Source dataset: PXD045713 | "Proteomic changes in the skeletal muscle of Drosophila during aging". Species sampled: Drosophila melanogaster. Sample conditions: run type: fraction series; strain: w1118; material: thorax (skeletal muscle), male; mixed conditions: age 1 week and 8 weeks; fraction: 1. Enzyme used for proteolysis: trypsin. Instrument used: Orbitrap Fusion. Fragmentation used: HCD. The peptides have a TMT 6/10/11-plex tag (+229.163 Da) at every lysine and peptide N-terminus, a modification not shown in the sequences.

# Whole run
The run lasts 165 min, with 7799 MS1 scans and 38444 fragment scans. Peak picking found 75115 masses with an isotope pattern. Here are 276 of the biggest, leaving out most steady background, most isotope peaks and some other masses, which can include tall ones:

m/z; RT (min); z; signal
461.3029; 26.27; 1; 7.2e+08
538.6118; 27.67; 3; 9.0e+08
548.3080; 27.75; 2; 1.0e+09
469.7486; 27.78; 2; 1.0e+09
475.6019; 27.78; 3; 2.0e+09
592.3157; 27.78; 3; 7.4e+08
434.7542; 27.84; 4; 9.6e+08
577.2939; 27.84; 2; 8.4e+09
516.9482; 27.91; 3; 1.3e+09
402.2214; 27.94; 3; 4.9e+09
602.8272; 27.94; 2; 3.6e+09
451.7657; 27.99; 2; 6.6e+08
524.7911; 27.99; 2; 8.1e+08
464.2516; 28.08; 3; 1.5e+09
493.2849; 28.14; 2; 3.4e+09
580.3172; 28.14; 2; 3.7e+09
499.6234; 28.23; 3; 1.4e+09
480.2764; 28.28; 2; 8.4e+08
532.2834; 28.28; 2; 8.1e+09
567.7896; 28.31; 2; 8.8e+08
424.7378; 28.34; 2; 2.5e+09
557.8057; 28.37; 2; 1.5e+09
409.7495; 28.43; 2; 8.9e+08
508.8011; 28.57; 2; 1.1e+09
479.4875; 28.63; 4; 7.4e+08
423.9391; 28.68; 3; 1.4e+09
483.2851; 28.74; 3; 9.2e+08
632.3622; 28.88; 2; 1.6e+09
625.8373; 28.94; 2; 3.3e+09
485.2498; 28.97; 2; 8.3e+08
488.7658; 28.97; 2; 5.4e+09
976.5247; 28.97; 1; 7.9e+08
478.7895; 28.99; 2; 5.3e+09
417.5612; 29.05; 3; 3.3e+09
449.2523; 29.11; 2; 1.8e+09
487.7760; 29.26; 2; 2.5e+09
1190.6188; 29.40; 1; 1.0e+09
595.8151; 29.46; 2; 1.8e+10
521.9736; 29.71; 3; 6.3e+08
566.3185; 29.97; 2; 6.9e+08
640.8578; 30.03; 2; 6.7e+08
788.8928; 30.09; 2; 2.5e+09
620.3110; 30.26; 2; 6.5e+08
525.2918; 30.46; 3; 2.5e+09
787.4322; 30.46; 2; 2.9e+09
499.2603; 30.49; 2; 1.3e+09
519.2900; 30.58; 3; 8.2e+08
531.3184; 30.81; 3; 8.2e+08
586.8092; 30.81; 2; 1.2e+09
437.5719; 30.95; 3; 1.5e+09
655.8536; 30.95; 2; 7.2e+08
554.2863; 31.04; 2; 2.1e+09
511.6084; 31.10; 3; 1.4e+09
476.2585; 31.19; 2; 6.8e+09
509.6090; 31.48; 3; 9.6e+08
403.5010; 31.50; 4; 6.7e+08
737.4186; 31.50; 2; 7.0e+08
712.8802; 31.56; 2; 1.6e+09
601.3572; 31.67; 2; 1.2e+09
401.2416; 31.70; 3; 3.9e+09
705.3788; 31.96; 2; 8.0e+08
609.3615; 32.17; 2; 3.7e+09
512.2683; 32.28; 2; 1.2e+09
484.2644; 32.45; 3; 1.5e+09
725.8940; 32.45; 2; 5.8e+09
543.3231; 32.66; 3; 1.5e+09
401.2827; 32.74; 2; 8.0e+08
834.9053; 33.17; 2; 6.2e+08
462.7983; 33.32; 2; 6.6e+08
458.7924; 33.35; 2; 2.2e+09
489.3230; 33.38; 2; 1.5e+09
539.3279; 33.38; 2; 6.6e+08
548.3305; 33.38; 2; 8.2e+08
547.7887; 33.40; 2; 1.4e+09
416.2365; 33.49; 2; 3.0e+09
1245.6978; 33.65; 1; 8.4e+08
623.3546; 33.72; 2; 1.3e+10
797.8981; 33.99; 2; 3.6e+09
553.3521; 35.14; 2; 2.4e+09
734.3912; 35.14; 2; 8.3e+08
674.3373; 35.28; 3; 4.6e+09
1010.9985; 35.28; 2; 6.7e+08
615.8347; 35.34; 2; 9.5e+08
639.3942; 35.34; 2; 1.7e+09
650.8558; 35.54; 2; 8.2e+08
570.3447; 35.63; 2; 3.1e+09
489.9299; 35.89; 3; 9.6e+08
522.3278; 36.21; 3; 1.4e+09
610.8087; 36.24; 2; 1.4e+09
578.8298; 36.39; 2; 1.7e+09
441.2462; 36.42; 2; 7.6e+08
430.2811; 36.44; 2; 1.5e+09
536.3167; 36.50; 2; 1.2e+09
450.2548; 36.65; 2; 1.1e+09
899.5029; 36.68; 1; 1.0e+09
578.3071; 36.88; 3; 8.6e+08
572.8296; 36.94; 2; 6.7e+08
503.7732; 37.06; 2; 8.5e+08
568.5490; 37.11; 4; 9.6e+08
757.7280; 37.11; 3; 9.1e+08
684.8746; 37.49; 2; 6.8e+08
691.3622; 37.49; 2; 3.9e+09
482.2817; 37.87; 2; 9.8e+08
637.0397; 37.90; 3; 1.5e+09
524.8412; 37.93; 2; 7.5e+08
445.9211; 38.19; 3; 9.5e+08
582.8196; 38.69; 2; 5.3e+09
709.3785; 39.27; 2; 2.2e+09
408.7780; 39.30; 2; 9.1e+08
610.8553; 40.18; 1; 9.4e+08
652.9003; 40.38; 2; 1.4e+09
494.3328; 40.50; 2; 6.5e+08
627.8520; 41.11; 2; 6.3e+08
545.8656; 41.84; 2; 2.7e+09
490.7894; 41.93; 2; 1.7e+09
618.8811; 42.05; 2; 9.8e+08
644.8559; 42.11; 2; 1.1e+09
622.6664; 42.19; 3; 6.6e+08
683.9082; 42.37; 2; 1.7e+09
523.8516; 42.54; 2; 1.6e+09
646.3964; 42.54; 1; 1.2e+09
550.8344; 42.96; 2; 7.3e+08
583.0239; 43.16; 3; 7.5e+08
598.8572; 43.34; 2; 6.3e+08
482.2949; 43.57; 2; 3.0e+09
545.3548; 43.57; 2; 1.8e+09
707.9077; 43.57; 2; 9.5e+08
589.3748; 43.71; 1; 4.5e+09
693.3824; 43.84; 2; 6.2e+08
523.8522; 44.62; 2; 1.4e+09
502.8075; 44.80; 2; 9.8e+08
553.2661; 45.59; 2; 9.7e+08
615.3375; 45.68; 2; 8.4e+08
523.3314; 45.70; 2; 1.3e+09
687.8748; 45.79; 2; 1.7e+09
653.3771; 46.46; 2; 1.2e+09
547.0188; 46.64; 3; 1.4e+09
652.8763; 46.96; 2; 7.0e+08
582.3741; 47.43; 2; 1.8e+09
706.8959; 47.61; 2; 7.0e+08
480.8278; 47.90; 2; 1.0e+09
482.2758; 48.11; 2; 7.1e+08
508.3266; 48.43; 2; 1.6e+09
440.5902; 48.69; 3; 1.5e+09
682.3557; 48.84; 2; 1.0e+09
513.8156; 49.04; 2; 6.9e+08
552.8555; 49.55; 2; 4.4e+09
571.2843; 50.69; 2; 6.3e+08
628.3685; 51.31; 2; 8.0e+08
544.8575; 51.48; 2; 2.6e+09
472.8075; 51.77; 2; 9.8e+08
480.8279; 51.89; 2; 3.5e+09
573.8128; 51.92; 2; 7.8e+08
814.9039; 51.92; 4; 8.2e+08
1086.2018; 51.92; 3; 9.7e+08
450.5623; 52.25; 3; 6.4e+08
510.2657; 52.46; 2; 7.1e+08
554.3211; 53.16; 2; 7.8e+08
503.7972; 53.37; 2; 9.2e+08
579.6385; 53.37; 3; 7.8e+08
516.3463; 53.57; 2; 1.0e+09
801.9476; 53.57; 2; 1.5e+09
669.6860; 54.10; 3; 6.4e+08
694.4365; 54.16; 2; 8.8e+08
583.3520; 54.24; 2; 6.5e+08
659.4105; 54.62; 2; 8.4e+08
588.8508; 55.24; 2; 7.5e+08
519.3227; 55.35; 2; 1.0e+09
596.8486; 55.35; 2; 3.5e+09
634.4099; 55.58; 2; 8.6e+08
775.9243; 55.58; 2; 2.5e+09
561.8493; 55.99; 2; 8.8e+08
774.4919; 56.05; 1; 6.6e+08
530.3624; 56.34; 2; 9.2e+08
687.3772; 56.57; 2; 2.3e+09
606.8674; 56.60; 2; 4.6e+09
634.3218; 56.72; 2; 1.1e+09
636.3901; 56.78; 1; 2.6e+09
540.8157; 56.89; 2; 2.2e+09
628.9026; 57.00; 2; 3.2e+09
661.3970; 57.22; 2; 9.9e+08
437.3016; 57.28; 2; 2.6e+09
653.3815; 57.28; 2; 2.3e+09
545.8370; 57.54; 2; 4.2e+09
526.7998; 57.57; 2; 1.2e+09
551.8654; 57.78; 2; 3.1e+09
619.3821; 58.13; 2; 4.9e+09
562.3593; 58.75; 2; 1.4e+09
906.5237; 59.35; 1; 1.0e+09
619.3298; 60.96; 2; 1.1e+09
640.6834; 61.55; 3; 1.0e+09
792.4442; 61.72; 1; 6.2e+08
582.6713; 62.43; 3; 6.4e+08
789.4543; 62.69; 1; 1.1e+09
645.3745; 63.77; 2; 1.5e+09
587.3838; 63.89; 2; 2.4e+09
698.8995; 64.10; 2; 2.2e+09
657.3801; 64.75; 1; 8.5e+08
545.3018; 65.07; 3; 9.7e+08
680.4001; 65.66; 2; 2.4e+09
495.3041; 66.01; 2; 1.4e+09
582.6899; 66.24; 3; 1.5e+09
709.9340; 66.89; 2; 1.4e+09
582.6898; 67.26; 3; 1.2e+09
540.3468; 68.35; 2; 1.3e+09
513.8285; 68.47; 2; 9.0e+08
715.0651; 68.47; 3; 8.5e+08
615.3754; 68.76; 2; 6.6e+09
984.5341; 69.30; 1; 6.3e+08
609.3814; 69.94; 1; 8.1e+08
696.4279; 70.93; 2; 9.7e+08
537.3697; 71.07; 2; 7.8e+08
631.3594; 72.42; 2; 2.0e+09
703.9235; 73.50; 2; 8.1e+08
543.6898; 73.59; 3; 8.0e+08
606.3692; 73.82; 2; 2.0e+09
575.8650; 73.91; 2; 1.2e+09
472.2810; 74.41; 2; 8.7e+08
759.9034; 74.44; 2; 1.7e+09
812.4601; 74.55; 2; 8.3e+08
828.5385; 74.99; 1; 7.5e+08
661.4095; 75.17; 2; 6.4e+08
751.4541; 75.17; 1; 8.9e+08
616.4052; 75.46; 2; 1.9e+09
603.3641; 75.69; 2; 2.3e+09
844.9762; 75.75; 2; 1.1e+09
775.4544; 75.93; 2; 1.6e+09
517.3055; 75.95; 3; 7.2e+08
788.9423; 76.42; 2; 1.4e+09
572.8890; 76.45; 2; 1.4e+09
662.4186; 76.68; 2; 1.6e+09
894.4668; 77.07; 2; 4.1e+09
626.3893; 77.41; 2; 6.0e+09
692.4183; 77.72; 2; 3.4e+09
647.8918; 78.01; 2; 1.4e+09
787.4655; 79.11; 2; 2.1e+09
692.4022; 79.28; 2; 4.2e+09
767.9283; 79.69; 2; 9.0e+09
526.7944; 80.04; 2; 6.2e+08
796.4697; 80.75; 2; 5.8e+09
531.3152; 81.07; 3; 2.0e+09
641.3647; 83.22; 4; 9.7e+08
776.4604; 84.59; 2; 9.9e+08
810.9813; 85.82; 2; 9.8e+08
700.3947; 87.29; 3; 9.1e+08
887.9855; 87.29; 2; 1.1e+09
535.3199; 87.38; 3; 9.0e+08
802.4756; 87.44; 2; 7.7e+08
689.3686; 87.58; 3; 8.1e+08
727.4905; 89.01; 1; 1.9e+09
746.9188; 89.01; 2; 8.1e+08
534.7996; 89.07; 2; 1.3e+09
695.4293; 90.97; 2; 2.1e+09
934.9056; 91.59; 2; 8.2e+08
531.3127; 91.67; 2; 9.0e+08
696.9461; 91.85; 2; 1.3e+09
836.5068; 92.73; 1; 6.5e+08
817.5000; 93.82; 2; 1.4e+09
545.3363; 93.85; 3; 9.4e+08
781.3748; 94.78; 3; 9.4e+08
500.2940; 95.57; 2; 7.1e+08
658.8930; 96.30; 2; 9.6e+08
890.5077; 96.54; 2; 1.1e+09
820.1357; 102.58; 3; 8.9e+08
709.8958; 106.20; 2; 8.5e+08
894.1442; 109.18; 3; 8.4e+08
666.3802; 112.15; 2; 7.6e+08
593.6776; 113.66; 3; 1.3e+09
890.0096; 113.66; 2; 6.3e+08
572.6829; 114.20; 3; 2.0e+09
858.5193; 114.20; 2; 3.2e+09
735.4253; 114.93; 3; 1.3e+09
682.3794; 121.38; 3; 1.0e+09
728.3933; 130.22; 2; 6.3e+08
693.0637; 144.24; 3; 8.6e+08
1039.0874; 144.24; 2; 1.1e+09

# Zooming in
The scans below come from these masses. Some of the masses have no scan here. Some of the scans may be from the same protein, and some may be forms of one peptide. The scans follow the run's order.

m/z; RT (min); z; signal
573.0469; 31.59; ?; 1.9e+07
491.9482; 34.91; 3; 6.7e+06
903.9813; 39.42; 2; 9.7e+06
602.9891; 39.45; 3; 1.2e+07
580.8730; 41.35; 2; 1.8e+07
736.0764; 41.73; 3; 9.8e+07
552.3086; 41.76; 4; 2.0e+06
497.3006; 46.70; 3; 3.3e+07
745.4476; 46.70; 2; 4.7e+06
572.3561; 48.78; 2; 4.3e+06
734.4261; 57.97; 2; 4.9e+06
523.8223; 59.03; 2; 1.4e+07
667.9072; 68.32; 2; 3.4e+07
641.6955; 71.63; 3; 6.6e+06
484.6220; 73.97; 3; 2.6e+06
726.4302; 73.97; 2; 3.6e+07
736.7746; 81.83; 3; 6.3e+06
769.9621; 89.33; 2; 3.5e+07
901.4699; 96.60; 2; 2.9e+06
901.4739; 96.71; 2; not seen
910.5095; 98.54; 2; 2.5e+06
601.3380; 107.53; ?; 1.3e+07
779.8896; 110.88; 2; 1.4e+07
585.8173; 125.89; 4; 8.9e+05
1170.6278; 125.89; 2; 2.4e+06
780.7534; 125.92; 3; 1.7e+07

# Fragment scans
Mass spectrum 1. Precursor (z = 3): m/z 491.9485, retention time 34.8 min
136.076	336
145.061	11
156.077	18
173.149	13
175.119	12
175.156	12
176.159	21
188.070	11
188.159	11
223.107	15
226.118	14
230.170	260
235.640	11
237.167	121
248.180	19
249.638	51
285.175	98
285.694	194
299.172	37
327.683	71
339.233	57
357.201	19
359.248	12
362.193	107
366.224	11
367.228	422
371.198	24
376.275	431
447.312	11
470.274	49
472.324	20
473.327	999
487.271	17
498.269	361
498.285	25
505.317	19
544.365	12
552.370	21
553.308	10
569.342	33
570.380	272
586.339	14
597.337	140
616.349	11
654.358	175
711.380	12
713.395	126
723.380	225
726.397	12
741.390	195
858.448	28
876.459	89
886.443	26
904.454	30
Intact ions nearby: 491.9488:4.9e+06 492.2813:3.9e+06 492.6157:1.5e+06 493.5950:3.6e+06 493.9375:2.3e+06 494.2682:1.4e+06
Explained peaks: 376.28 = y1, 473.33 = y2, 237.17 = y2++, 570.38 = y3, 285.69 = y3++, 367.23 = b1, 498.27 = b2, 249.64 = b2++, 597.34 = b3, 299.17 = b3++, 654.36 = b4, 327.68 = b4++, 741.39 = b5, 371.20 = b5++, 904.45 = b6, 359.25 = y1-NH3, 552.37 = y3-H2O, 723.38 = b5-H2O, 362.19 = b5-H2O++, 886.44 = b6-H2O, 339.23 = a1, 470.27 = a2, 569.34 = a3, 713.40 = a5, 876.46 = a6, 145.06 = int. GS, 136.08 = imm(Y), 230.17 = intact tag
Sequences that fit: {"HMVGSYPPK": 0.99}
Source protein: Rho GDP-dissociation inhibitor 3 (RhoGDI, Q9VW59)

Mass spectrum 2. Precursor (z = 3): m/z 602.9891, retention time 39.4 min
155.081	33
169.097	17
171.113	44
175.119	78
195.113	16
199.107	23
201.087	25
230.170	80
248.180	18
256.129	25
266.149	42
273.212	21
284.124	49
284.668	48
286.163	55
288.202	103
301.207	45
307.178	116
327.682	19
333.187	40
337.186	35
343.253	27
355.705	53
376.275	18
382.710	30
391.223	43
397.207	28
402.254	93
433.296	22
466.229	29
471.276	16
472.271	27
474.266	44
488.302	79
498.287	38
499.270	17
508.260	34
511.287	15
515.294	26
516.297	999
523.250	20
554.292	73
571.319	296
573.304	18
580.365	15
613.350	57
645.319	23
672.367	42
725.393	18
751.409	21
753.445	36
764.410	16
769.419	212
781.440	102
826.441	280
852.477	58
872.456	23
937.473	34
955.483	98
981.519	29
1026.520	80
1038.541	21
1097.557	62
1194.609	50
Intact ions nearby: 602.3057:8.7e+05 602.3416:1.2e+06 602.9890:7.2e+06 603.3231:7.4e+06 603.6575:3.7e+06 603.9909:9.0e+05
Explained peaks: 175.12 = y1, 288.20 = y2, 474.27 = y4, 571.32 = y5, 286.16 = y5++, 672.37 = y6, 769.42 = y7, 826.44 = y8, 955.48 = y9, 1026.52 = y10, 1097.56 = y11, 1194.61 = y12, 301.21 = b1, 402.25 = b2, 516.30 = b3, 613.35 = b4, 781.44 = b6, 852.48 = b7, 981.52 = b8, 1038.54 = b9, 554.29 = y5-NH3, 327.68 = y6-H2O++, 751.41 = y7-H2O, 937.47 = y9-H2O, 498.29 = b3-H2O, 499.27 = b3-NH3, 764.41 = b6-NH3, 273.21 = a1, 488.30 = a3, 753.45 = a6, 155.08 = int. GP, 169.10 = int. PA, 171.11 = int. PT-CO, 195.11 = int. PP, 199.11 = int. PT, 201.09 = int. AE, 256.13 = int. GPT, 266.15 = int. PPA, 284.12 = int. EGP, 337.19 = int. PPAA, 397.21 = int. PGEL, 466.23 = int. PPAAE, 523.25 = int. PPAAEG, 230.17 = intact tag
Sequences that fit: {"ATNPPAAEGPTPGELR": 0.99}
Source protein: Nuak family kinase, isoform M (Nuak, A0A6H2EG35)

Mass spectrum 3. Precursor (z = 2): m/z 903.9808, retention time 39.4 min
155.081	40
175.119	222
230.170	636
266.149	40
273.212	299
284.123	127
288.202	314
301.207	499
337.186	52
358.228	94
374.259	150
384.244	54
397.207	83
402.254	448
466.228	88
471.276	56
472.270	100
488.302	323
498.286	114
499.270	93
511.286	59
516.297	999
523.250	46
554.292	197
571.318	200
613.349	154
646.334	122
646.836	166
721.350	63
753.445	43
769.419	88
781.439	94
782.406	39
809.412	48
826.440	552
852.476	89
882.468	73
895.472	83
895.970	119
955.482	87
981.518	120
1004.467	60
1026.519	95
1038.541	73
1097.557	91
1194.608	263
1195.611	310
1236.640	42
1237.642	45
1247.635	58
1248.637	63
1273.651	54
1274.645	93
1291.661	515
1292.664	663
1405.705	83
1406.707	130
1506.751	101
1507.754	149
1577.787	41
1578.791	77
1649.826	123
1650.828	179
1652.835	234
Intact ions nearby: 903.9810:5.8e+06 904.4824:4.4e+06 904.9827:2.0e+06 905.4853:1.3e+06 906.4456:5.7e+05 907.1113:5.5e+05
Same neutral mass as scan 2, at another charge and at about the same time. The peaks in common include scan 2's y2, y5, y7, y8, y9, y10, y11 and y12.
Explained peaks: 175.12 = y1, 288.20 = y2, 571.32 = y5, 769.42 = y7, 826.44 = y8, 955.48 = y9, 1026.52 = y10, 1097.56 = y11, 1194.61 = y12, 1291.66 = y13, 646.33 = y13++, 1405.71 = y14, 1506.75 = y15, 301.21 = b1, 402.25 = b2, 516.30 = b3, 613.35 = b4, 781.44 = b6, 852.48 = b7, 981.52 = b8, 1038.54 = b9, 1236.64 = b11, 554.29 = y5-NH3, 809.41 = y8-NH3, 1273.65 = y13-H2O, 1274.65 = y13-NH3, 384.24 = b2-H2O, 498.29 = b3-H2O, 499.27 = b3-NH3, 273.21 = a1, 374.26 = a2, 488.30 = a3, 753.45 = a6, 895.47 = precursor-NH3++, 155.08 = int. GP, 266.15 = int. PPA, 284.12 = int. EGP, 337.19 = int. PPAA, 397.21 = int. PGEL, 466.23 = int. PPAAE, 523.25 = int. PPAAEG, 230.17 = intact tag, 646.84 = y13++ 13C, 895.97 = precursor-NH3++ 13C, 1195.61 = y12 13C, 1237.64 = b11 13C, 1292.66 = y13 13C, 1406.71 = y14 13C, 1507.75 = y15 13C
Sequences that fit: {"ATNPPAAEGPTPGELR": 0.99}
Source protein: Nuak family kinase, isoform M (Nuak, A0A6H2EG35)

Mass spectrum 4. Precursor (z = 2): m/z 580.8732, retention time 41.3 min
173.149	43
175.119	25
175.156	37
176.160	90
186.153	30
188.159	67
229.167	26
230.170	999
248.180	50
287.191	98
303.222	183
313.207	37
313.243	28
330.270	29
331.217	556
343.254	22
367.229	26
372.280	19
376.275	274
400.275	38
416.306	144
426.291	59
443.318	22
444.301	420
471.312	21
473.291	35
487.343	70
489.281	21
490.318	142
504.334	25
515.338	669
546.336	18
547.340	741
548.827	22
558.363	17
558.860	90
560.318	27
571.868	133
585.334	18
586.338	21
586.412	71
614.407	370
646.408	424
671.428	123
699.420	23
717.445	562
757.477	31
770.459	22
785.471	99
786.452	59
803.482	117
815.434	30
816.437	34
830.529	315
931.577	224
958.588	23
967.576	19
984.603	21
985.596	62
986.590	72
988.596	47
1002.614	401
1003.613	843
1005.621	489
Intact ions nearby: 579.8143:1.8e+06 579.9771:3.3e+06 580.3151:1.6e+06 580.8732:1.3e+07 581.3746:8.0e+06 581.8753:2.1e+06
Explained peaks: 376.28 = y1, 490.32 = y2, 547.34 = y3, 646.41 = y4, 717.45 = y5, 830.53 = y6, 331.22 = b1, 444.30 = b2, 515.34 = b3, 614.41 = b4, 671.43 = b5, 785.47 = b6, 473.29 = y2-NH3, 426.29 = b2-H2O, 303.22 = a1, 416.31 = a2, 487.34 = a3, 586.41 = a4, 757.48 = a6, 571.87 = precursor-H2O++, 230.17 = intact tag
Sequences that fit: {"TIAVGNK": 0.99}
Source protein: GM21396p (tex, Q8MSF3)

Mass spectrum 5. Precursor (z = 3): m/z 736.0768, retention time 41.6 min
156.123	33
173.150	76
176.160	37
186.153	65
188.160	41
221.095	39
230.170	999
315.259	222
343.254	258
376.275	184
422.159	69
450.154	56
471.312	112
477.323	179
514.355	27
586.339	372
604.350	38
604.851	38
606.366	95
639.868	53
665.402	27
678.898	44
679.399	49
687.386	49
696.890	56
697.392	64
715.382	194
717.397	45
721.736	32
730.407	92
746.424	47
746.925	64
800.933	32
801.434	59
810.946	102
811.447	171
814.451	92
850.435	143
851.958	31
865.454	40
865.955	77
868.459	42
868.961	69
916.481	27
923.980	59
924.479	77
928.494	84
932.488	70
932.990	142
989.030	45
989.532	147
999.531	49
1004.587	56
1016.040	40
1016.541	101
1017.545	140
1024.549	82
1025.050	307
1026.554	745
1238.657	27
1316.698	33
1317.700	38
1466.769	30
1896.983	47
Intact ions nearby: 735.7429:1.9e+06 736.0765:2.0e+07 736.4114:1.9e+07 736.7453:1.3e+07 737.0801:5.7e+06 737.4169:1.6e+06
Explained peaks: 376.28 = y1, 477.32 = y2, 606.37 = y3, 850.44 = y5, 604.35 = y6++, 639.87 = y7++, 696.89 = y8++, 746.42 = y9++, 810.95 = y10++, 868.46 = y11++, 932.49 = y12++, 343.25 = b1, 471.31 = b2, 586.34 = b3, 715.38 = b4, 814.45 = b5, 928.49 = b6, 999.53 = b7, 678.90 = b8++, 800.93 = b10++, 865.45 = b11++, 717.40 = y4-H2O, 923.98 = y12-NH3++, 315.26 = a1, 687.39 = a4, 730.41 = precursor-NH3+++, 230.17 = intact tag, 604.85 = y6++ 13C, 679.40 = b8++ 13C, 697.39 = y8++ 13C, 746.93 = y9++ 13C, 801.43 = b10++ 13C, 811.45 = y10++ 13C, 865.96 = b11++ 13C, 868.96 = y11++ 13C, 924.48 = y12-NH3++ 13C, 932.99 = y12++ 13C
Sequences that fit: {"IQDEVNAKDEETK": 0.99}
Source protein: Moesin/ezrin/radixin homolog 1 (Moe, P46150)

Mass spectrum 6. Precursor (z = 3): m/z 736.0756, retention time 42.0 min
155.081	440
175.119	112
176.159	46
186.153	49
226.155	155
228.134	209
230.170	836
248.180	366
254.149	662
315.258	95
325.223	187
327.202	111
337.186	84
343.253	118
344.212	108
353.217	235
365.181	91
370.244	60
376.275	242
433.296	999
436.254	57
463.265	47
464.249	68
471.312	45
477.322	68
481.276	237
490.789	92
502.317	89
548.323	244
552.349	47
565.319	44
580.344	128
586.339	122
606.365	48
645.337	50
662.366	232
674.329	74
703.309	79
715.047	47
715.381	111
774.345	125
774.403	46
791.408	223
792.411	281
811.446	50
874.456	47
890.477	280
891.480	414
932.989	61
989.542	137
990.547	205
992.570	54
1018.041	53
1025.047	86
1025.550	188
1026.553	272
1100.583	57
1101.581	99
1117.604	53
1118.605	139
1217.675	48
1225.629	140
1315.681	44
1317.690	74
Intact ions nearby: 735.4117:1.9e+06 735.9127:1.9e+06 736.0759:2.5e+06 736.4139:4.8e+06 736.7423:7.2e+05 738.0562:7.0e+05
Same precursor as scan 5 and at about the same time. The peaks in common include that scan's b1, b2, b3, b4, y1, y2 and y3.
Explained peaks: 376.28 = y1, 477.32 = y2, 606.37 = y3, 343.25 = b1, 471.31 = b2, 586.34 = b3, 715.38 = b4, 792.41 = b10-NH3++, 315.26 = a1, 230.17 = intact tag
Sequences that fit: {"IQDEVNAKDEETK": 0.90}
Source protein: Moesin/ezrin/radixin homolog 1 (Moe, P46150)

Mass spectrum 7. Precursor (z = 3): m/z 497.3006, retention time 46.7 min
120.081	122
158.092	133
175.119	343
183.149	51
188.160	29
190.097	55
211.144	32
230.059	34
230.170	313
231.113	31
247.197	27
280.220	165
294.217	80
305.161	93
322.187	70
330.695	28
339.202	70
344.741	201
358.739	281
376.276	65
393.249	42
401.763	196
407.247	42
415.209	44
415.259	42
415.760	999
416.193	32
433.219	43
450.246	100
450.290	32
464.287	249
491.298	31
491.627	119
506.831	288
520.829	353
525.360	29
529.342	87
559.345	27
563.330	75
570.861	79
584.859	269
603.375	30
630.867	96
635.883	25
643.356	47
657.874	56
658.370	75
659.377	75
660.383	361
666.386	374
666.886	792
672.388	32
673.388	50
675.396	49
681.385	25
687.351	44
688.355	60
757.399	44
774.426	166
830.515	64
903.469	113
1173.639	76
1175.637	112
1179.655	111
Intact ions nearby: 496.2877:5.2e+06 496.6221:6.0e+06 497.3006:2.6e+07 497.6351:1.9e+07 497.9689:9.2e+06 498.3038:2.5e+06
Explained peaks: 175.12 = y1, 322.19 = y2, 450.25 = y3, 563.33 = y4, 660.38 = y5, 330.70 = y5++, 774.43 = y6, 903.47 = y7, 294.22 = b1++, 358.74 = b2++, 830.52 = b3, 415.76 = b3++, 464.29 = b4++, 520.83 = b5++, 584.86 = b6++, 158.09 = y1-NH3, 305.16 = y2-NH3, 433.22 = y3-NH3, 643.36 = y5-NH3, 757.40 = y6-NH3, 407.25 = b3-NH3++, 491.30 = precursor-H2O+++, 491.63 = precursor-NH3+++, 183.15 = int. PL-CO, 211.14 = int. PL, 339.20 = int. PLQ, 120.08 = imm(F), 230.17 = intact tag
Sequences that fit: {"KENPLQFR": 0.99}
Source protein: Moesin/ezrin/radixin homolog 1 (Moe, P46150)

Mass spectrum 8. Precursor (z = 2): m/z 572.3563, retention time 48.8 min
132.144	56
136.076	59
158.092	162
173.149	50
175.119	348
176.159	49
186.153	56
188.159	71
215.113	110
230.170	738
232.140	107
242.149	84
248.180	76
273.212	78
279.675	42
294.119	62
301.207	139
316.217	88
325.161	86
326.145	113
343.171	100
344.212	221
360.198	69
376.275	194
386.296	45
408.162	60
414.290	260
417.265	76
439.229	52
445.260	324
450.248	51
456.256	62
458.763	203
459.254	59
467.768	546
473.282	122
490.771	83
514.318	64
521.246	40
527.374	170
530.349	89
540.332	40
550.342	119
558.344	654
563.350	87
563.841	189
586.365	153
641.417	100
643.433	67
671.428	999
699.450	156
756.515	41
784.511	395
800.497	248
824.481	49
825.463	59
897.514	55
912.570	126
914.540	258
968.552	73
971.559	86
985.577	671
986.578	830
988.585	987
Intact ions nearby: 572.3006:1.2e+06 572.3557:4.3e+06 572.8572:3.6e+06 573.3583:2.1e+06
Explained peaks: 175.12 = y1, 232.14 = y2, 360.20 = y3, 473.28 = y4, 586.37 = y5, 699.45 = y6, 800.50 = y7, 344.21 = b1, 445.26 = b2, 558.34 = b3, 671.43 = b4, 784.51 = b5, 912.57 = b6, 158.09 = y1-NH3, 215.11 = y2-NH3, 343.17 = y3-NH3, 456.26 = y4-NH3, 540.33 = b3-H2O, 316.22 = a1, 417.27 = a2, 530.35 = a3, 643.43 = a4, 756.52 = a5, 563.35 = precursor-H2O++, 563.84 = precursor-NH3++, 242.15 = int. LQ, 230.17 = intact tag
Sequences that fit: {"NTLLLQGR": 0.99}
Source protein: Large ribosomal subunit protein eL18 (RpL18, Q9VS34)

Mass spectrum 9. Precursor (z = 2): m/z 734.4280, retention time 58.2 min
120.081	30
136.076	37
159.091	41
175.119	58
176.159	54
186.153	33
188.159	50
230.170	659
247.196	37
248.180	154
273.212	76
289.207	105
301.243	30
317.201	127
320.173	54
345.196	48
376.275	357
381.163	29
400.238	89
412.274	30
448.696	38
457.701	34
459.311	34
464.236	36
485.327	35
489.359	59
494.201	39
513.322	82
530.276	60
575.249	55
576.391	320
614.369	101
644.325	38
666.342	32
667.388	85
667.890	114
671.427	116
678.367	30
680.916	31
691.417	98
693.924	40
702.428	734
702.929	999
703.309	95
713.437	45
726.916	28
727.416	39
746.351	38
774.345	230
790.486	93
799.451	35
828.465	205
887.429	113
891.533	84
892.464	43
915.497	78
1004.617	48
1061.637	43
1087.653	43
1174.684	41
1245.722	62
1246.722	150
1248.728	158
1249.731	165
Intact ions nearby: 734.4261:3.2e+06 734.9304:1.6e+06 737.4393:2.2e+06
Explained peaks: 376.28 = y1, 489.36 = y2, 576.39 = y3, 691.42 = y4, 790.49 = y5, 891.53 = y6, 1004.62 = y7, 317.20 = b1, 464.24 = b2, 678.37 = b4, 892.46 = b6, 1087.65 = y8-CH4SO, 400.24 = b2-CH4SO, 513.32 = b3-CH4SO, 614.37 = b4-CH4SO, 713.44 = b5-CH4SO, 828.47 = b6-CH4SO, 915.50 = b7-CH4SO, 289.21 = a1, 702.43 = precursor-CH4SO++, 230.17 = intact tag, 702.93 = precursor-CH4SO++ 13C
Sequences that fit: {"SM[Oxidation]LTVDSIK": 0.99}
Source protein: Glucose-6-phosphate 1-dehydrogenase (G6pd, P12646)

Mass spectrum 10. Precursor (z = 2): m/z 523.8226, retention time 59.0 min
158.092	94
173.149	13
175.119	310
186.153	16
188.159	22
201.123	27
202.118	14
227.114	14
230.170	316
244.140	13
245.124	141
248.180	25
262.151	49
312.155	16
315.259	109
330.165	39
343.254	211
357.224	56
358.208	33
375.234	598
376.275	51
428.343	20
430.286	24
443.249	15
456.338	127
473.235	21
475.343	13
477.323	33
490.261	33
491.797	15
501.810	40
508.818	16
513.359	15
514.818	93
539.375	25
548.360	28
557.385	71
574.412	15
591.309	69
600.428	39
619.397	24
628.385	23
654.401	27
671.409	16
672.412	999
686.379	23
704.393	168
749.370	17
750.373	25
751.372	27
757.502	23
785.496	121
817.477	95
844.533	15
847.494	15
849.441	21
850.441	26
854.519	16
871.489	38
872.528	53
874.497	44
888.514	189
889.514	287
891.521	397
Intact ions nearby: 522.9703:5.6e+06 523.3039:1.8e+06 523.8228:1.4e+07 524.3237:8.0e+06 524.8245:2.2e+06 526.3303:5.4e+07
Explained peaks: 175.12 = y1, 262.15 = y2, 375.23 = y3, 490.26 = y4, 591.31 = y5, 704.39 = y6, 343.25 = b1, 456.34 = b2, 557.39 = b3, 672.41 = b4, 785.50 = b5, 872.53 = b6, 158.09 = y1-NH3, 244.14 = y2-H2O, 245.12 = y2-NH3, 357.22 = y3-H2O, 358.21 = y3-NH3, 473.24 = y4-NH3, 686.38 = y6-H2O, 539.38 = b3-H2O, 654.40 = b4-H2O, 854.52 = b6-H2O, 315.26 = a1, 428.34 = a2, 757.50 = a5, 844.53 = a6, 514.82 = precursor-H2O++, 201.12 = int. IS, 312.16 = int. LTD-H2O, 330.17 = int. LTD, 443.25 = int. LTDI, 230.17 = intact tag
Sequences that fit: {"LLTDISR": 0.85, "IITDISR": 0.15}
These differ only by I and L, which have the same mass.
Source protein: Nuak family kinase, isoform M (Nuak, A0A6H2EG35)

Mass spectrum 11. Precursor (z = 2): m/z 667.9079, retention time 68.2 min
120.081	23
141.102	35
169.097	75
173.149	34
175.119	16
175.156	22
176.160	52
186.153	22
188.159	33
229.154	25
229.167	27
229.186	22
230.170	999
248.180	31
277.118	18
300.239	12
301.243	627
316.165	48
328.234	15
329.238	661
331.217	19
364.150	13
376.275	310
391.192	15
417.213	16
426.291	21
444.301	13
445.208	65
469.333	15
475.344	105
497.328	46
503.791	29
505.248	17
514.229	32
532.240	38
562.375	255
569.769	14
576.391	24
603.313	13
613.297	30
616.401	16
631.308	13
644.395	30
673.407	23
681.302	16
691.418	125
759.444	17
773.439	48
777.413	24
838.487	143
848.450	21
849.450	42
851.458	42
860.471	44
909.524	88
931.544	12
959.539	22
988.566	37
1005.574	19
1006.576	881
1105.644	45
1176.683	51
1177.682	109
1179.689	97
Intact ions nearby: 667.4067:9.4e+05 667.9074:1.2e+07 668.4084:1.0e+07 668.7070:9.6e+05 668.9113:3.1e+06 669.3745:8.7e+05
Explained peaks: 376.28 = y1, 475.34 = y2, 562.38 = y3, 691.42 = y4, 838.49 = y5, 909.52 = y6, 1006.58 = y7, 503.79 = y7++, 329.24 = b1, 426.29 = b2, 497.33 = b3, 644.40 = b4, 773.44 = b5, 860.47 = b6, 959.54 = b7, 673.41 = y4-H2O, 988.57 = y7-H2O, 301.24 = a1, 469.33 = a3, 616.40 = a4, 931.54 = a7, 141.10 = int. PA-CO, 169.10 = int. PA, 277.12 = int. FE, 316.17 = int. PAF, 364.15 = int. FES, 445.21 = int. PAFE, 532.24 = int. PAFES, 631.31 = int. PAFESV, 120.08 = imm(F), 230.17 = intact tag
Sequences that fit: {"VPAFESVK": 0.99}
Source protein: FAD-dependent oxidoreductase domain-containing protein 1 (CG3270, A8WHM4)

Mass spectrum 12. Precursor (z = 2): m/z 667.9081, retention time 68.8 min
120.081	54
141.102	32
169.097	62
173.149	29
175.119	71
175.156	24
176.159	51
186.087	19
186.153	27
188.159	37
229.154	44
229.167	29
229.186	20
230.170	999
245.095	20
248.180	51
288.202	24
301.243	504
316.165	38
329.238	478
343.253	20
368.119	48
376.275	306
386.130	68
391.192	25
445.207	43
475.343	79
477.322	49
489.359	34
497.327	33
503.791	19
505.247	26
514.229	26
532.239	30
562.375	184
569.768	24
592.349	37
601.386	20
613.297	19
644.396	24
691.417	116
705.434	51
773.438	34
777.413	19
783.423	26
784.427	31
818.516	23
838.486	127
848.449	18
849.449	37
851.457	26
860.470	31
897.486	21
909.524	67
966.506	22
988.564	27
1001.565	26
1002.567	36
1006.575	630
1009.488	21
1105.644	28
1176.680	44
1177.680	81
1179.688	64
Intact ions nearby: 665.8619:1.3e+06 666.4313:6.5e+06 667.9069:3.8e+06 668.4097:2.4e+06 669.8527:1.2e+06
The same precursor as scan 11. The peaks in common include scan 11's y1, y2, y3, y4, y5, y6, y7 and y7++.
Explained peaks: 376.28 = y1, 475.34 = y2, 562.38 = y3, 691.42 = y4, 838.49 = y5, 909.52 = y6, 1006.58 = y7, 503.79 = y7++, 329.24 = b1, 497.33 = b3, 644.40 = b4, 773.44 = b5, 860.47 = b6, 988.56 = y7-H2O, 301.24 = a1, 141.10 = int. PA-CO, 169.10 = int. PA, 316.17 = int. PAF, 445.21 = int. PAFE, 532.24 = int. PAFES, 120.08 = imm(F), 230.17 = intact tag
Sequences that fit: {"VPAFESVK": 0.99}
Source protein: FAD-dependent oxidoreductase domain-containing protein 1 (CG3270, A8WHM4)

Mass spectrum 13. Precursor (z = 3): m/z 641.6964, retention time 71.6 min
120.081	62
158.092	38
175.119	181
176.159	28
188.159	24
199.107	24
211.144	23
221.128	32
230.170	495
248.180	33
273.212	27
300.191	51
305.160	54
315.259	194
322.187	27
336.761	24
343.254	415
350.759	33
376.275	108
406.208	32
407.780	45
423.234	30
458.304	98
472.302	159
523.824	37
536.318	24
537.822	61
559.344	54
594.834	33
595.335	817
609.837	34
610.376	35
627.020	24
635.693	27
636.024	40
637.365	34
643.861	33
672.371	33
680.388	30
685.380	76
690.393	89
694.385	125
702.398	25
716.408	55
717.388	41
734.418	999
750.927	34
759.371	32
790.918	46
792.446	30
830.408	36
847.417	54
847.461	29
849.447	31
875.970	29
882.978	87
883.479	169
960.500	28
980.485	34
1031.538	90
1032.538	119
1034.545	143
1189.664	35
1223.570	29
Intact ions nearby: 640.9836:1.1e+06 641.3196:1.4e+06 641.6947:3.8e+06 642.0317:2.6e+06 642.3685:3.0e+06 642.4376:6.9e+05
Explained peaks: 175.12 = y1, 322.19 = y2, 423.23 = y3, 536.32 = y4, 637.37 = y5, 734.42 = y6, 849.45 = y7, 980.49 = y8, 1223.57 = y10, 790.92 = y11++, 343.25 = b1, 350.76 = b2++, 407.78 = b3++, 472.30 = b4++, 537.82 = b5++, 1189.66 = b6, 595.34 = b6++, 643.86 = b7++, 694.39 = b8++, 750.93 = b9++, 158.09 = y1-NH3, 305.16 = y2-NH3, 406.21 = y3-NH3, 716.41 = y6-H2O, 717.39 = y6-NH3, 685.38 = b8-H2O++, 792.45 = b10-H2O++, 315.26 = a1, 635.69 = precursor-H2O+++, 636.02 = precursor-NH3+++, 199.11 = int. PT, 120.08 = imm(F), 230.17 = intact tag
Sequences that fit: {"IKNEMDPTLTFR": 0.99}
Source protein: Succinate dehydrogenase [ubiquinone] iron-sulfur subunit, mitochondrial (SdhB, P21914)

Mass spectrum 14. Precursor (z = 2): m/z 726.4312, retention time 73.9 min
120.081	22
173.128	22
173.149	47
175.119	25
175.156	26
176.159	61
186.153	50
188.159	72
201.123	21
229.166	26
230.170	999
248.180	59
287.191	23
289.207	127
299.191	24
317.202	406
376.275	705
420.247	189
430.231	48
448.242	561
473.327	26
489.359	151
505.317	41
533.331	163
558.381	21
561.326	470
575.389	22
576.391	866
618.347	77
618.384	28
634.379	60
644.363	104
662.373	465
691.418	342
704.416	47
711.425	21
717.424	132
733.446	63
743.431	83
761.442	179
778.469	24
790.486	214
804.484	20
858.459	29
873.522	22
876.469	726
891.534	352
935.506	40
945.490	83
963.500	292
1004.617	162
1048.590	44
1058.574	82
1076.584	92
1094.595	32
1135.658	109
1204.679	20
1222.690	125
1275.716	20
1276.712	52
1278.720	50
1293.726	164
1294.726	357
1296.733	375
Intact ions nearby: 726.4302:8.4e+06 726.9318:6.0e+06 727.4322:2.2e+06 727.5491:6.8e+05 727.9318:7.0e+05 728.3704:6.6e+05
Relative to scan 9, this peptide measures about 15.99 Da lighter. Recurring here: scan 9's b1, y1, y2, y3, y4, y5, y6 and y7. Shifted by that mass: scan 9's b2 to 448.24, b4 to 662.37, b6 to 876.47.
Explained peaks: 376.28 = y1, 489.36 = y2, 576.39 = y3, 691.42 = y4, 790.49 = y5, 891.53 = y6, 1004.62 = y7, 1135.66 = y8, 317.20 = b1, 448.24 = b2, 561.33 = b3, 662.37 = b4, 761.44 = b5, 876.47 = b6, 963.50 = b7, 1076.58 = b8, 558.38 = y3-H2O, 873.52 = y6-H2O, 430.23 = b2-H2O, 644.36 = b4-H2O, 743.43 = b5-H2O, 858.46 = b6-H2O, 945.49 = b7-H2O, 1058.57 = b8-H2O, 289.21 = a1, 420.25 = a2, 533.33 = a3, 634.38 = a4, 733.45 = a5, 935.51 = a7, 1048.59 = a8, 717.42 = precursor-H2O++, 173.13 = int. TV-CO, 201.12 = int. TV, 230.17 = intact tag
Sequences that fit: {"SMLTVDSIK": 0.99}
Source protein: Glucose-6-phosphate 1-dehydrogenase (G6pd, P12646)

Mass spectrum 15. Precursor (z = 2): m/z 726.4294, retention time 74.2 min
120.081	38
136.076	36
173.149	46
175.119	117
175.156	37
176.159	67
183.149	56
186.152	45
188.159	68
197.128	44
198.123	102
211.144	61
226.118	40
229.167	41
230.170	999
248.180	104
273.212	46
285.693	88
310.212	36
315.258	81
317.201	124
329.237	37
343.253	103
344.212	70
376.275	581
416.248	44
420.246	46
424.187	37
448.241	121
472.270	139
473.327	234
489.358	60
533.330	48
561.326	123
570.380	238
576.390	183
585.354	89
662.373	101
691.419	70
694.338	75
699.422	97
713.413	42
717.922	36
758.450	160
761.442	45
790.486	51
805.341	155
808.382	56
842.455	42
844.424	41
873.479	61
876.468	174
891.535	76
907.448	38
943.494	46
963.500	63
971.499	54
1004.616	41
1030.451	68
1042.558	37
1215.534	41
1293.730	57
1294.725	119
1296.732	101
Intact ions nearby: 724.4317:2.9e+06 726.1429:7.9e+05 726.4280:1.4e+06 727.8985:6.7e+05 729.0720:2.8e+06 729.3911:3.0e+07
Same precursor as scan 14 and at about the same time. Shared peaks include that scan's b7, y1, y2, y3, y4, y5, y6 and y7.
Explained peaks: 376.28 = y1, 489.36 = y2, 576.39 = y3, 691.42 = y4, 790.49 = y5, 891.54 = y6, 1004.62 = y7, 317.20 = b1, 448.24 = b2, 561.33 = b3, 662.37 = b4, 761.44 = b5, 876.47 = b6, 963.50 = b7, 420.25 = a2, 533.33 = a3, 717.92 = precursor-NH3++, 230.17 = intact tag
Sequences that fit: {"SMLTVDSIK": 0.99}
Source protein: Glucose-6-phosphate 1-dehydrogenase (G6pd, P12646)

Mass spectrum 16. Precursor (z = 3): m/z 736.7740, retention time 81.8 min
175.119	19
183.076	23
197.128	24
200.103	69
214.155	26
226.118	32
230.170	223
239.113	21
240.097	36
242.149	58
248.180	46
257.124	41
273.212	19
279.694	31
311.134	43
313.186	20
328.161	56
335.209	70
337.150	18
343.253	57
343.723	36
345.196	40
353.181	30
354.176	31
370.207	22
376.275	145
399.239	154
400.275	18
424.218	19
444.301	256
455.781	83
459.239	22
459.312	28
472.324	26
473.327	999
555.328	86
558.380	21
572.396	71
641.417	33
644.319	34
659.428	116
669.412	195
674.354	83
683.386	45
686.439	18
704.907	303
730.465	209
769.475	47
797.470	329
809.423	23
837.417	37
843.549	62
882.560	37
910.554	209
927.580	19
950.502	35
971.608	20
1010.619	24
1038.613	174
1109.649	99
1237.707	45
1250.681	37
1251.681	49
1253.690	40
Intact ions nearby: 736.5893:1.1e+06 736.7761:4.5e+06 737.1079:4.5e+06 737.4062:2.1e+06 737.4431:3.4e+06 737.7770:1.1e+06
Explained peaks: 376.28 = y1, 473.33 = y2, 572.40 = y3, 659.43 = y4, 730.47 = y5, 843.55 = y6, 971.61 = y7, 343.25 = b1, 444.30 = b2, 669.41 = b4, 797.47 = b5, 910.55 = b6, 1038.61 = b7, 1109.65 = b8, 1237.71 = b9, 641.42 = y4-H2O, 769.48 = a5, 882.56 = a6, 1010.62 = a7, 197.13 = int. VP, 200.10 = int. QA, 214.16 = int. QL-CO, 226.12 = int. PQ, 242.15 = int. QL, 257.12 = int. QQ, 313.19 = int. LQA, 328.16 = int. QAQ, 354.18 = int. PQQ, 370.21 = int. QQL, 230.17 = intact tag
Sequences that fit: {"LTPQQLQAQQIASVPK": 0.99}
Source protein: Na[+]/H[+] hydrogen antiporter 2, isoform B (Nha2, A0A0B4K6G5)

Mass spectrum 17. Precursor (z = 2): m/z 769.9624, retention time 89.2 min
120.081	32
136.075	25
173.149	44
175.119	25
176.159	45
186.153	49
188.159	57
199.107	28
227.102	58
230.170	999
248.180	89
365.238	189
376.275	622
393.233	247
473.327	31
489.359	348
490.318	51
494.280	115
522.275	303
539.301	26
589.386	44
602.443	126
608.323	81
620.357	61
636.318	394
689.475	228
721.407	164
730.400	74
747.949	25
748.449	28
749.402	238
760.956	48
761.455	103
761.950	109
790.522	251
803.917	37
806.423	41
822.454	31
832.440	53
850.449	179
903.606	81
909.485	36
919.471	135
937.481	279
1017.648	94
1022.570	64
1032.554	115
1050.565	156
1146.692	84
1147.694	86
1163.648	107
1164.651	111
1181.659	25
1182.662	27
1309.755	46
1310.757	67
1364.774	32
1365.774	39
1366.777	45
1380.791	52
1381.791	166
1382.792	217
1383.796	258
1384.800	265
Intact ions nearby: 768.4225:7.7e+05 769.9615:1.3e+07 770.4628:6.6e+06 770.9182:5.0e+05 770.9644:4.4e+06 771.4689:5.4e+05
Explained peaks: 376.28 = y1, 489.36 = y2, 602.44 = y3, 689.48 = y4, 790.52 = y5, 903.61 = y6, 1017.65 = y7, 1146.69 = y8, 393.23 = b1, 522.28 = b2, 636.32 = b3, 749.40 = b4, 850.45 = b5, 937.48 = b6, 1050.57 = b7, 1163.65 = b8, 832.44 = b5-H2O, 919.47 = b6-H2O, 1032.55 = b7-H2O, 365.24 = a1, 494.28 = a2, 608.32 = a3, 721.41 = a4, 822.45 = a5, 909.49 = a6, 1022.57 = a7, 760.96 = precursor-H2O++, 761.46 = precursor-NH3++, 136.08 = imm(Y), 230.17 = intact tag, 761.95 = precursor-NH3++ 13C, 1147.69 = y8 13C, 1164.65 = b8 13C
Sequences that fit: {"YENLTSIIK": 0.99}
Source protein: Eukaryotic translation initiation factor 3 subunit C (eIF3c, A1ZAX1)

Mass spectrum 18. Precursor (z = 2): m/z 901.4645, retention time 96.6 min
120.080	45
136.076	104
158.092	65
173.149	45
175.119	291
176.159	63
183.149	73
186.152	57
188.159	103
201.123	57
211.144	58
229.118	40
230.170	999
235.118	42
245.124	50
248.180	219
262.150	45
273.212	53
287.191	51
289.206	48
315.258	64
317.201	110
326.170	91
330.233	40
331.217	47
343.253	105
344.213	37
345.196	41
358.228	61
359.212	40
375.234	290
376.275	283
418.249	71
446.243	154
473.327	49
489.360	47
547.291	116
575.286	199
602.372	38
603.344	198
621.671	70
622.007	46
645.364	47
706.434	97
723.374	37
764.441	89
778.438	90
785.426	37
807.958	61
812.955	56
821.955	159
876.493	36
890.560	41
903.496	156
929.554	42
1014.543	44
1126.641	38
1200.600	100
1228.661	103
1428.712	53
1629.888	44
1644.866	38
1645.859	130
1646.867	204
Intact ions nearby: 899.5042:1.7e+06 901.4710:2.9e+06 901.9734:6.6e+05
Explained peaks: 175.12 = y1, 262.15 = y2, 375.23 = y3, 603.34 = y5, 317.20 = b1, 446.24 = b2, 575.29 = b3, 785.43 = b5, 158.09 = y1-NH3, 245.12 = y2-NH3, 289.21 = a1, 418.25 = a2, 547.29 = a3, 326.17 = int. PLD, 230.17 = intact tag
Sequences that fit: {"SEEPLDLADLDLSR": 0.90}
Source protein: Nuak family kinase, isoform M (Nuak, A0A6H2EG35)

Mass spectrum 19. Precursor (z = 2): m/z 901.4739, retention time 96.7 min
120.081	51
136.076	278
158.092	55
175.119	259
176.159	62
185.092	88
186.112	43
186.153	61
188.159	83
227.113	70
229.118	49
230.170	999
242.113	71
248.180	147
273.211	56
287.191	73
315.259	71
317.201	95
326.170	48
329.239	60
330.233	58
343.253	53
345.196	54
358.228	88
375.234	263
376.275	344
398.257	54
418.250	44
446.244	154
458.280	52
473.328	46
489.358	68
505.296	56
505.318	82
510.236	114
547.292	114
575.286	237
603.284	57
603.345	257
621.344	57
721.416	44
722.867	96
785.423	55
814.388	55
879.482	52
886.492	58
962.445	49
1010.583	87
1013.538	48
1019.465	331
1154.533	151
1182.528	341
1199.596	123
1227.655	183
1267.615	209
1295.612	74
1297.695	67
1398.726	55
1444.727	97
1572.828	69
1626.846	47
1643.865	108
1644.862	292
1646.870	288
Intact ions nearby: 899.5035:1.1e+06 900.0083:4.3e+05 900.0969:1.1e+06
The same precursor as scan 18 and at about the same time. The peaks in common include that scan's b1, b2, b3, b5, y1, y3 and y5.
Explained peaks: 175.12 = y1, 375.23 = y3, 603.35 = y5, 1227.66 = y11, 317.20 = b1, 446.24 = b2, 575.29 = b3, 785.42 = b5, 1013.54 = b7, 1199.60 = b9, 158.09 = y1-NH3, 418.25 = a2, 547.29 = a3, 326.17 = int. PLD, 230.17 = intact tag
Sequences that fit: {"SEEPLDLADLDLSR": 0.99}
Source protein: Nuak family kinase, isoform M (Nuak, A0A6H2EG35)

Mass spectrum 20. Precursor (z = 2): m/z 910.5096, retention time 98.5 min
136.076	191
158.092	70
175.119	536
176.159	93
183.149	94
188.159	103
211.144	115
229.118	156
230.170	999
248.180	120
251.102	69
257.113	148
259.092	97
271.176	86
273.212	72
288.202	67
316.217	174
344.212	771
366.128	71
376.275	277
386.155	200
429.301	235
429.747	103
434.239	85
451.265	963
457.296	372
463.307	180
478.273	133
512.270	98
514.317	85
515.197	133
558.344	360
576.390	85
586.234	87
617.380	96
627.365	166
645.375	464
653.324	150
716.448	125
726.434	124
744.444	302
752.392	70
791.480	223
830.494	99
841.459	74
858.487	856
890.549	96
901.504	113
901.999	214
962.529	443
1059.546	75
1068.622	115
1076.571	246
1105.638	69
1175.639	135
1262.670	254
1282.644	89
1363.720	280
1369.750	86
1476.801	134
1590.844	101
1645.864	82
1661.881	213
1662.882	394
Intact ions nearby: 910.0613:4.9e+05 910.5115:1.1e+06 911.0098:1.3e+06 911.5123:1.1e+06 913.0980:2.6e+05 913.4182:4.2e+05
Explained peaks: 175.12 = y1, 288.20 = y2, 451.27 = y3, 653.32 = y5, 752.39 = y6, 962.53 = y8, 1076.57 = y9, 1175.64 = y10, 1262.67 = y11, 1363.72 = y12, 1476.80 = y13, 344.21 = b1, 457.30 = b2, 558.34 = b3, 645.38 = b4, 744.44 = b5, 858.49 = b6, 1068.62 = b8, 1369.75 = b11, 158.09 = y1-NH3, 271.18 = y2-NH3, 434.24 = y3-NH3, 1059.55 = y9-NH3, 627.37 = b4-H2O, 726.43 = b5-H2O, 841.46 = b6-NH3, 316.22 = a1, 429.30 = a2, 617.38 = a4, 716.45 = a5, 830.49 = a6, 901.50 = precursor-H2O++, 902.00 = precursor-NH3++, 183.15 = int. PL-CO, 211.14 = int. PL, 366.13 = int. SDY, 512.27 = int. PLVSD, 136.08 = imm(Y), 230.17 = intact tag
Sequences that fit: {"NLTSVNPLVSDYIR": 0.99}
Source protein: Small RNA 2'-O-methyltransferase (Hen1, Q7K175)

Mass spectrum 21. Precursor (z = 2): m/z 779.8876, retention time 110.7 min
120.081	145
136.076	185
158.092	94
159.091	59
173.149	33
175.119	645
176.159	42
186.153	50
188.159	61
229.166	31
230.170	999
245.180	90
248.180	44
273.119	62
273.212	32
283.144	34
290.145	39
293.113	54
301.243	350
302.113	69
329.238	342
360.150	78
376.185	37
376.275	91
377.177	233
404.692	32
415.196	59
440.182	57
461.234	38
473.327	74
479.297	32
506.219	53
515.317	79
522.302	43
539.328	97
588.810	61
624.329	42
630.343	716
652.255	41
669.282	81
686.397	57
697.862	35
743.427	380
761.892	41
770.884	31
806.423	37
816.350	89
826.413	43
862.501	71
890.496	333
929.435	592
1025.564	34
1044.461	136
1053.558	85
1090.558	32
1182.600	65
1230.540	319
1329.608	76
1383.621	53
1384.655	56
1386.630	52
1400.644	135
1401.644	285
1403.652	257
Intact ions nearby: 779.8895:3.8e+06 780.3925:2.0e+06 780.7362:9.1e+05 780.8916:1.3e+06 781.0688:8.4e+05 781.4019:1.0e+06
Explained peaks: 175.12 = y1, 290.15 = y2, 377.18 = y3, 506.22 = y4, 669.28 = y5, 816.35 = y6, 929.44 = y7, 1044.46 = y8, 1230.54 = y9, 329.24 = b1, 515.32 = b2, 630.34 = b3, 743.43 = b4, 890.50 = b5, 1053.56 = b6, 1182.60 = b7, 1384.66 = b9, 158.09 = y1-NH3, 273.12 = y2-NH3, 360.15 = y3-NH3, 652.26 = y5-NH3, 301.24 = a1, 862.50 = a5, 1025.56 = a6, 770.88 = precursor-H2O++, 293.11 = int. YE, 302.11 = int. WD, 376.19 = int. DLF, 415.20 = int. WDL, 440.18 = int. FYE, 120.08 = imm(F), 136.08 = imm(Y), 159.09 = imm(W), 230.17 = intact tag
Sequences that fit: {"VWDLFYESDR": 0.99}
Source protein: Eukaryotic translation initiation factor 3 subunit C (eIF3c, A1ZAX1)

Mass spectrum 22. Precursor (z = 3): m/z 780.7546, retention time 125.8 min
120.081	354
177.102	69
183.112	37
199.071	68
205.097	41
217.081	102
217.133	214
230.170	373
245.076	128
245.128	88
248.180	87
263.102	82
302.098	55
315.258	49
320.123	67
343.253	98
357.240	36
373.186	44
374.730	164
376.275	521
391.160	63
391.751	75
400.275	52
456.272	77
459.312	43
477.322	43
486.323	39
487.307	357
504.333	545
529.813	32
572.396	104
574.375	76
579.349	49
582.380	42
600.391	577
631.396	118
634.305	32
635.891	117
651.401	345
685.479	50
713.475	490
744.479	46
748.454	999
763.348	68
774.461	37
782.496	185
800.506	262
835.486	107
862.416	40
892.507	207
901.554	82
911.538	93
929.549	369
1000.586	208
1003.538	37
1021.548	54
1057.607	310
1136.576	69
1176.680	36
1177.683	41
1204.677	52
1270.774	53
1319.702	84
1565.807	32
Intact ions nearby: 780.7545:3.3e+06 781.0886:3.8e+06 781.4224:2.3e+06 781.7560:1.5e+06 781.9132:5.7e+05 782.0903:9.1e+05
Explained peaks: 376.28 = y1, 504.33 = y2, 651.40 = y3, 748.45 = y4, 374.73 = y4++, 835.49 = y5, 892.51 = y6, 1021.55 = y7, 1136.58 = y8, 343.25 = b1, 400.28 = b2, 487.31 = b3, 600.39 = b4, 713.48 = b5, 800.51 = b6, 929.55 = b7, 1000.59 = b8, 1057.61 = b9, 1204.68 = b10, 1319.70 = b11, 486.32 = y2-H2O, 1003.54 = y7-H2O, 862.42 = y14-NH3++, 582.38 = b4-H2O, 782.50 = b6-H2O, 911.54 = b7-H2O, 315.26 = a1, 459.31 = a3, 572.40 = a4, 685.48 = a5, 901.55 = a7, 1176.68 = a10, 177.10 = int. GF-CO, 199.07 = int. SE-H2O, 205.10 = int. GF, 217.08 = int. SE, 217.13 = int. PF-CO, 245.08 = int. DE, 245.13 = int. PF, 263.10 = int. FD, 302.10 = int. DEG, 320.12 = int. GFD, 373.19 = int. PFQ, 391.16 = int. AGFD, 120.08 = imm(F), 230.17 = intact tag, 1177.68 = a10 13C
Sequences that fit: {"IGSLLSEAGFDEGSPFQK": 0.99}
Source protein: Nuak family kinase, isoform M (Nuak, A0A6H2EG35)

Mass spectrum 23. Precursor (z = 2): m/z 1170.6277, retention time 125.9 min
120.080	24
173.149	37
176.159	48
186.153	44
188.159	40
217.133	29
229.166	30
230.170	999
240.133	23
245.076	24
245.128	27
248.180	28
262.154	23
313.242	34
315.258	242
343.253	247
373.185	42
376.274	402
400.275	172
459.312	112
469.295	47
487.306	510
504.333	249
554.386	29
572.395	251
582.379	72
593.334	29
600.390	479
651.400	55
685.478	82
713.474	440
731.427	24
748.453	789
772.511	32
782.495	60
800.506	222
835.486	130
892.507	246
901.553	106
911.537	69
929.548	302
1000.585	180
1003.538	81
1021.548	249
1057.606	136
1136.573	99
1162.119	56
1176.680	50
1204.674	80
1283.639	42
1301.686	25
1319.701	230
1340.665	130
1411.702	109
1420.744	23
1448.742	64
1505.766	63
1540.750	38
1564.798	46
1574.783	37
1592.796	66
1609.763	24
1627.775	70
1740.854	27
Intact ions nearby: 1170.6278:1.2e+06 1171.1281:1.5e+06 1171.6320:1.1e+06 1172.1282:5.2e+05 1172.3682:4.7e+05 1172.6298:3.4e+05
Same neutral mass as scan 22, in a different charge state and at about the same time. The peaks in common include that scan's y1, y2, y3, y4, y5, y6, y7 and y8.
Explained peaks: 376.27 = y1, 504.33 = y2, 651.40 = y3, 748.45 = y4, 835.49 = y5, 892.51 = y6, 1021.55 = y7, 1136.57 = y8, 1283.64 = y9, 1340.67 = y10, 1411.70 = y11, 1540.75 = y12, 1627.78 = y13, 1740.85 = y14, 343.25 = b1, 400.28 = b2, 487.31 = b3, 600.39 = b4, 713.47 = b5, 800.51 = b6, 929.55 = b7, 1000.59 = b8, 1057.61 = b9, 1204.67 = b10, 1319.70 = b11, 1448.74 = b12, 1505.77 = b13, 1592.80 = b14, 731.43 = y4-NH3, 1003.54 = y7-H2O, 1609.76 = y13-H2O, 469.30 = b3-H2O, 582.38 = b4-H2O, 782.50 = b6-H2O, 911.54 = b7-H2O, 1301.69 = b11-H2O, 1574.78 = b14-H2O, 315.26 = a1, 459.31 = a3, 572.40 = a4, 685.48 = a5, 772.51 = a6, 901.55 = a7, 1176.68 = a10, 1420.74 = a12, 1564.80 = a14, 1162.12 = precursor-NH3++, 217.13 = int. PF-CO, 245.08 = int. DE, 245.13 = int. PF, 373.19 = int. PFQ, 120.08 = imm(F), 230.17 = intact tag
Sequences that fit: {"IGSLLSEAGFDEGSPFQK": 0.99}
Source protein: Nuak family kinase, isoform M (Nuak, A0A6H2EG35)

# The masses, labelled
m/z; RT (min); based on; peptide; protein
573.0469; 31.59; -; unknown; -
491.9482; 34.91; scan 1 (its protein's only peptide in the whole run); HMVGSYPPK; RhoGDI (rests on one peptide)
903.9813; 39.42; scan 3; ATNPPAAEGPTPGELR; Nuak
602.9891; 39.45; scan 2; ATNPPAAEGPTPGELR; Nuak
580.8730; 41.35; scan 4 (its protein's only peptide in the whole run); TIAVGNK; tex (rests on one peptide)
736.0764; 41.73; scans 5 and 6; IQDEVNAKDEETK; Moe
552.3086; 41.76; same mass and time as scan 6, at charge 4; IQDEVNAKDEETK; Moe
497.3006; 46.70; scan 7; KENPLQFR; Moe
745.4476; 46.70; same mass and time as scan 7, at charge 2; KENPLQFR; Moe
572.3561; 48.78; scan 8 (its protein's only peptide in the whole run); NTLLLQGR; RpL18 (rests on one peptide)
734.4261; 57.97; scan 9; SM[Oxidation]LTVDSIK; G6pd
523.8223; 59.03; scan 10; LLTDISR; Nuak
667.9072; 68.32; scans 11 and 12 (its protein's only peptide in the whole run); VPAFESVK; FAD-dependent oxidoreductase domain-containing protein 1 (A8WHM4) (rests on one peptide)
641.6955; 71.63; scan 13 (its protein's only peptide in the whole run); IKNEMDPTLTFR; SdhB (rests on one peptide)
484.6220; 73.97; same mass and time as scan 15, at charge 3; SMLTVDSIK; G6pd
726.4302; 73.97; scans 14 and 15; SMLTVDSIK; G6pd
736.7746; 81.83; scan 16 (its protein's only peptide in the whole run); LTPQQLQAQQIASVPK; Nha2 (rests on one peptide)
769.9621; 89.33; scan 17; YENLTSIIK; eIF3c
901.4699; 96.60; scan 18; SEEPLDLADLDLSR; Nuak
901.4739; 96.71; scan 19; SEEPLDLADLDLSR; Nuak
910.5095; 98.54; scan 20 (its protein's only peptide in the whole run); NLTSVNPLVSDYIR; Hen1 (rests on one peptide)
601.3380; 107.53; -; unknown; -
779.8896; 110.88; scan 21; VWDLFYESDR; eIF3c
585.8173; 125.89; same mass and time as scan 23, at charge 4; IGSLLSEAGFDEGSPFQK; Nuak
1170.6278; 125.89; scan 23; IGSLLSEAGFDEGSPFQK; Nuak
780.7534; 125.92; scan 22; IGSLLSEAGFDEGSPFQK; Nuak

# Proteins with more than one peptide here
- Scans 2, 3, 10, 18, 19, 22 and 23: 4 peptides of Nuak family kinase, isoform M (Nuak, A0A6H2EG35). These scans cover residues 659-674, 1240-1257, 1352-1358 and 1464-1477 of its 2803 residues.
- Scans 5, 6 and 7: 2 peptides of Moesin/ezrin/radixin homolog 1 (Moe, P46150). These scans cover residues 73-80 and 425-437 of its 578 residues.
- Scans 17 and 21: 2 peptides of Eukaryotic translation initiation factor 3 subunit C (eIF3c, A1ZAX1). These scans cover residues 52-60 and 731-740 of its 910 residues.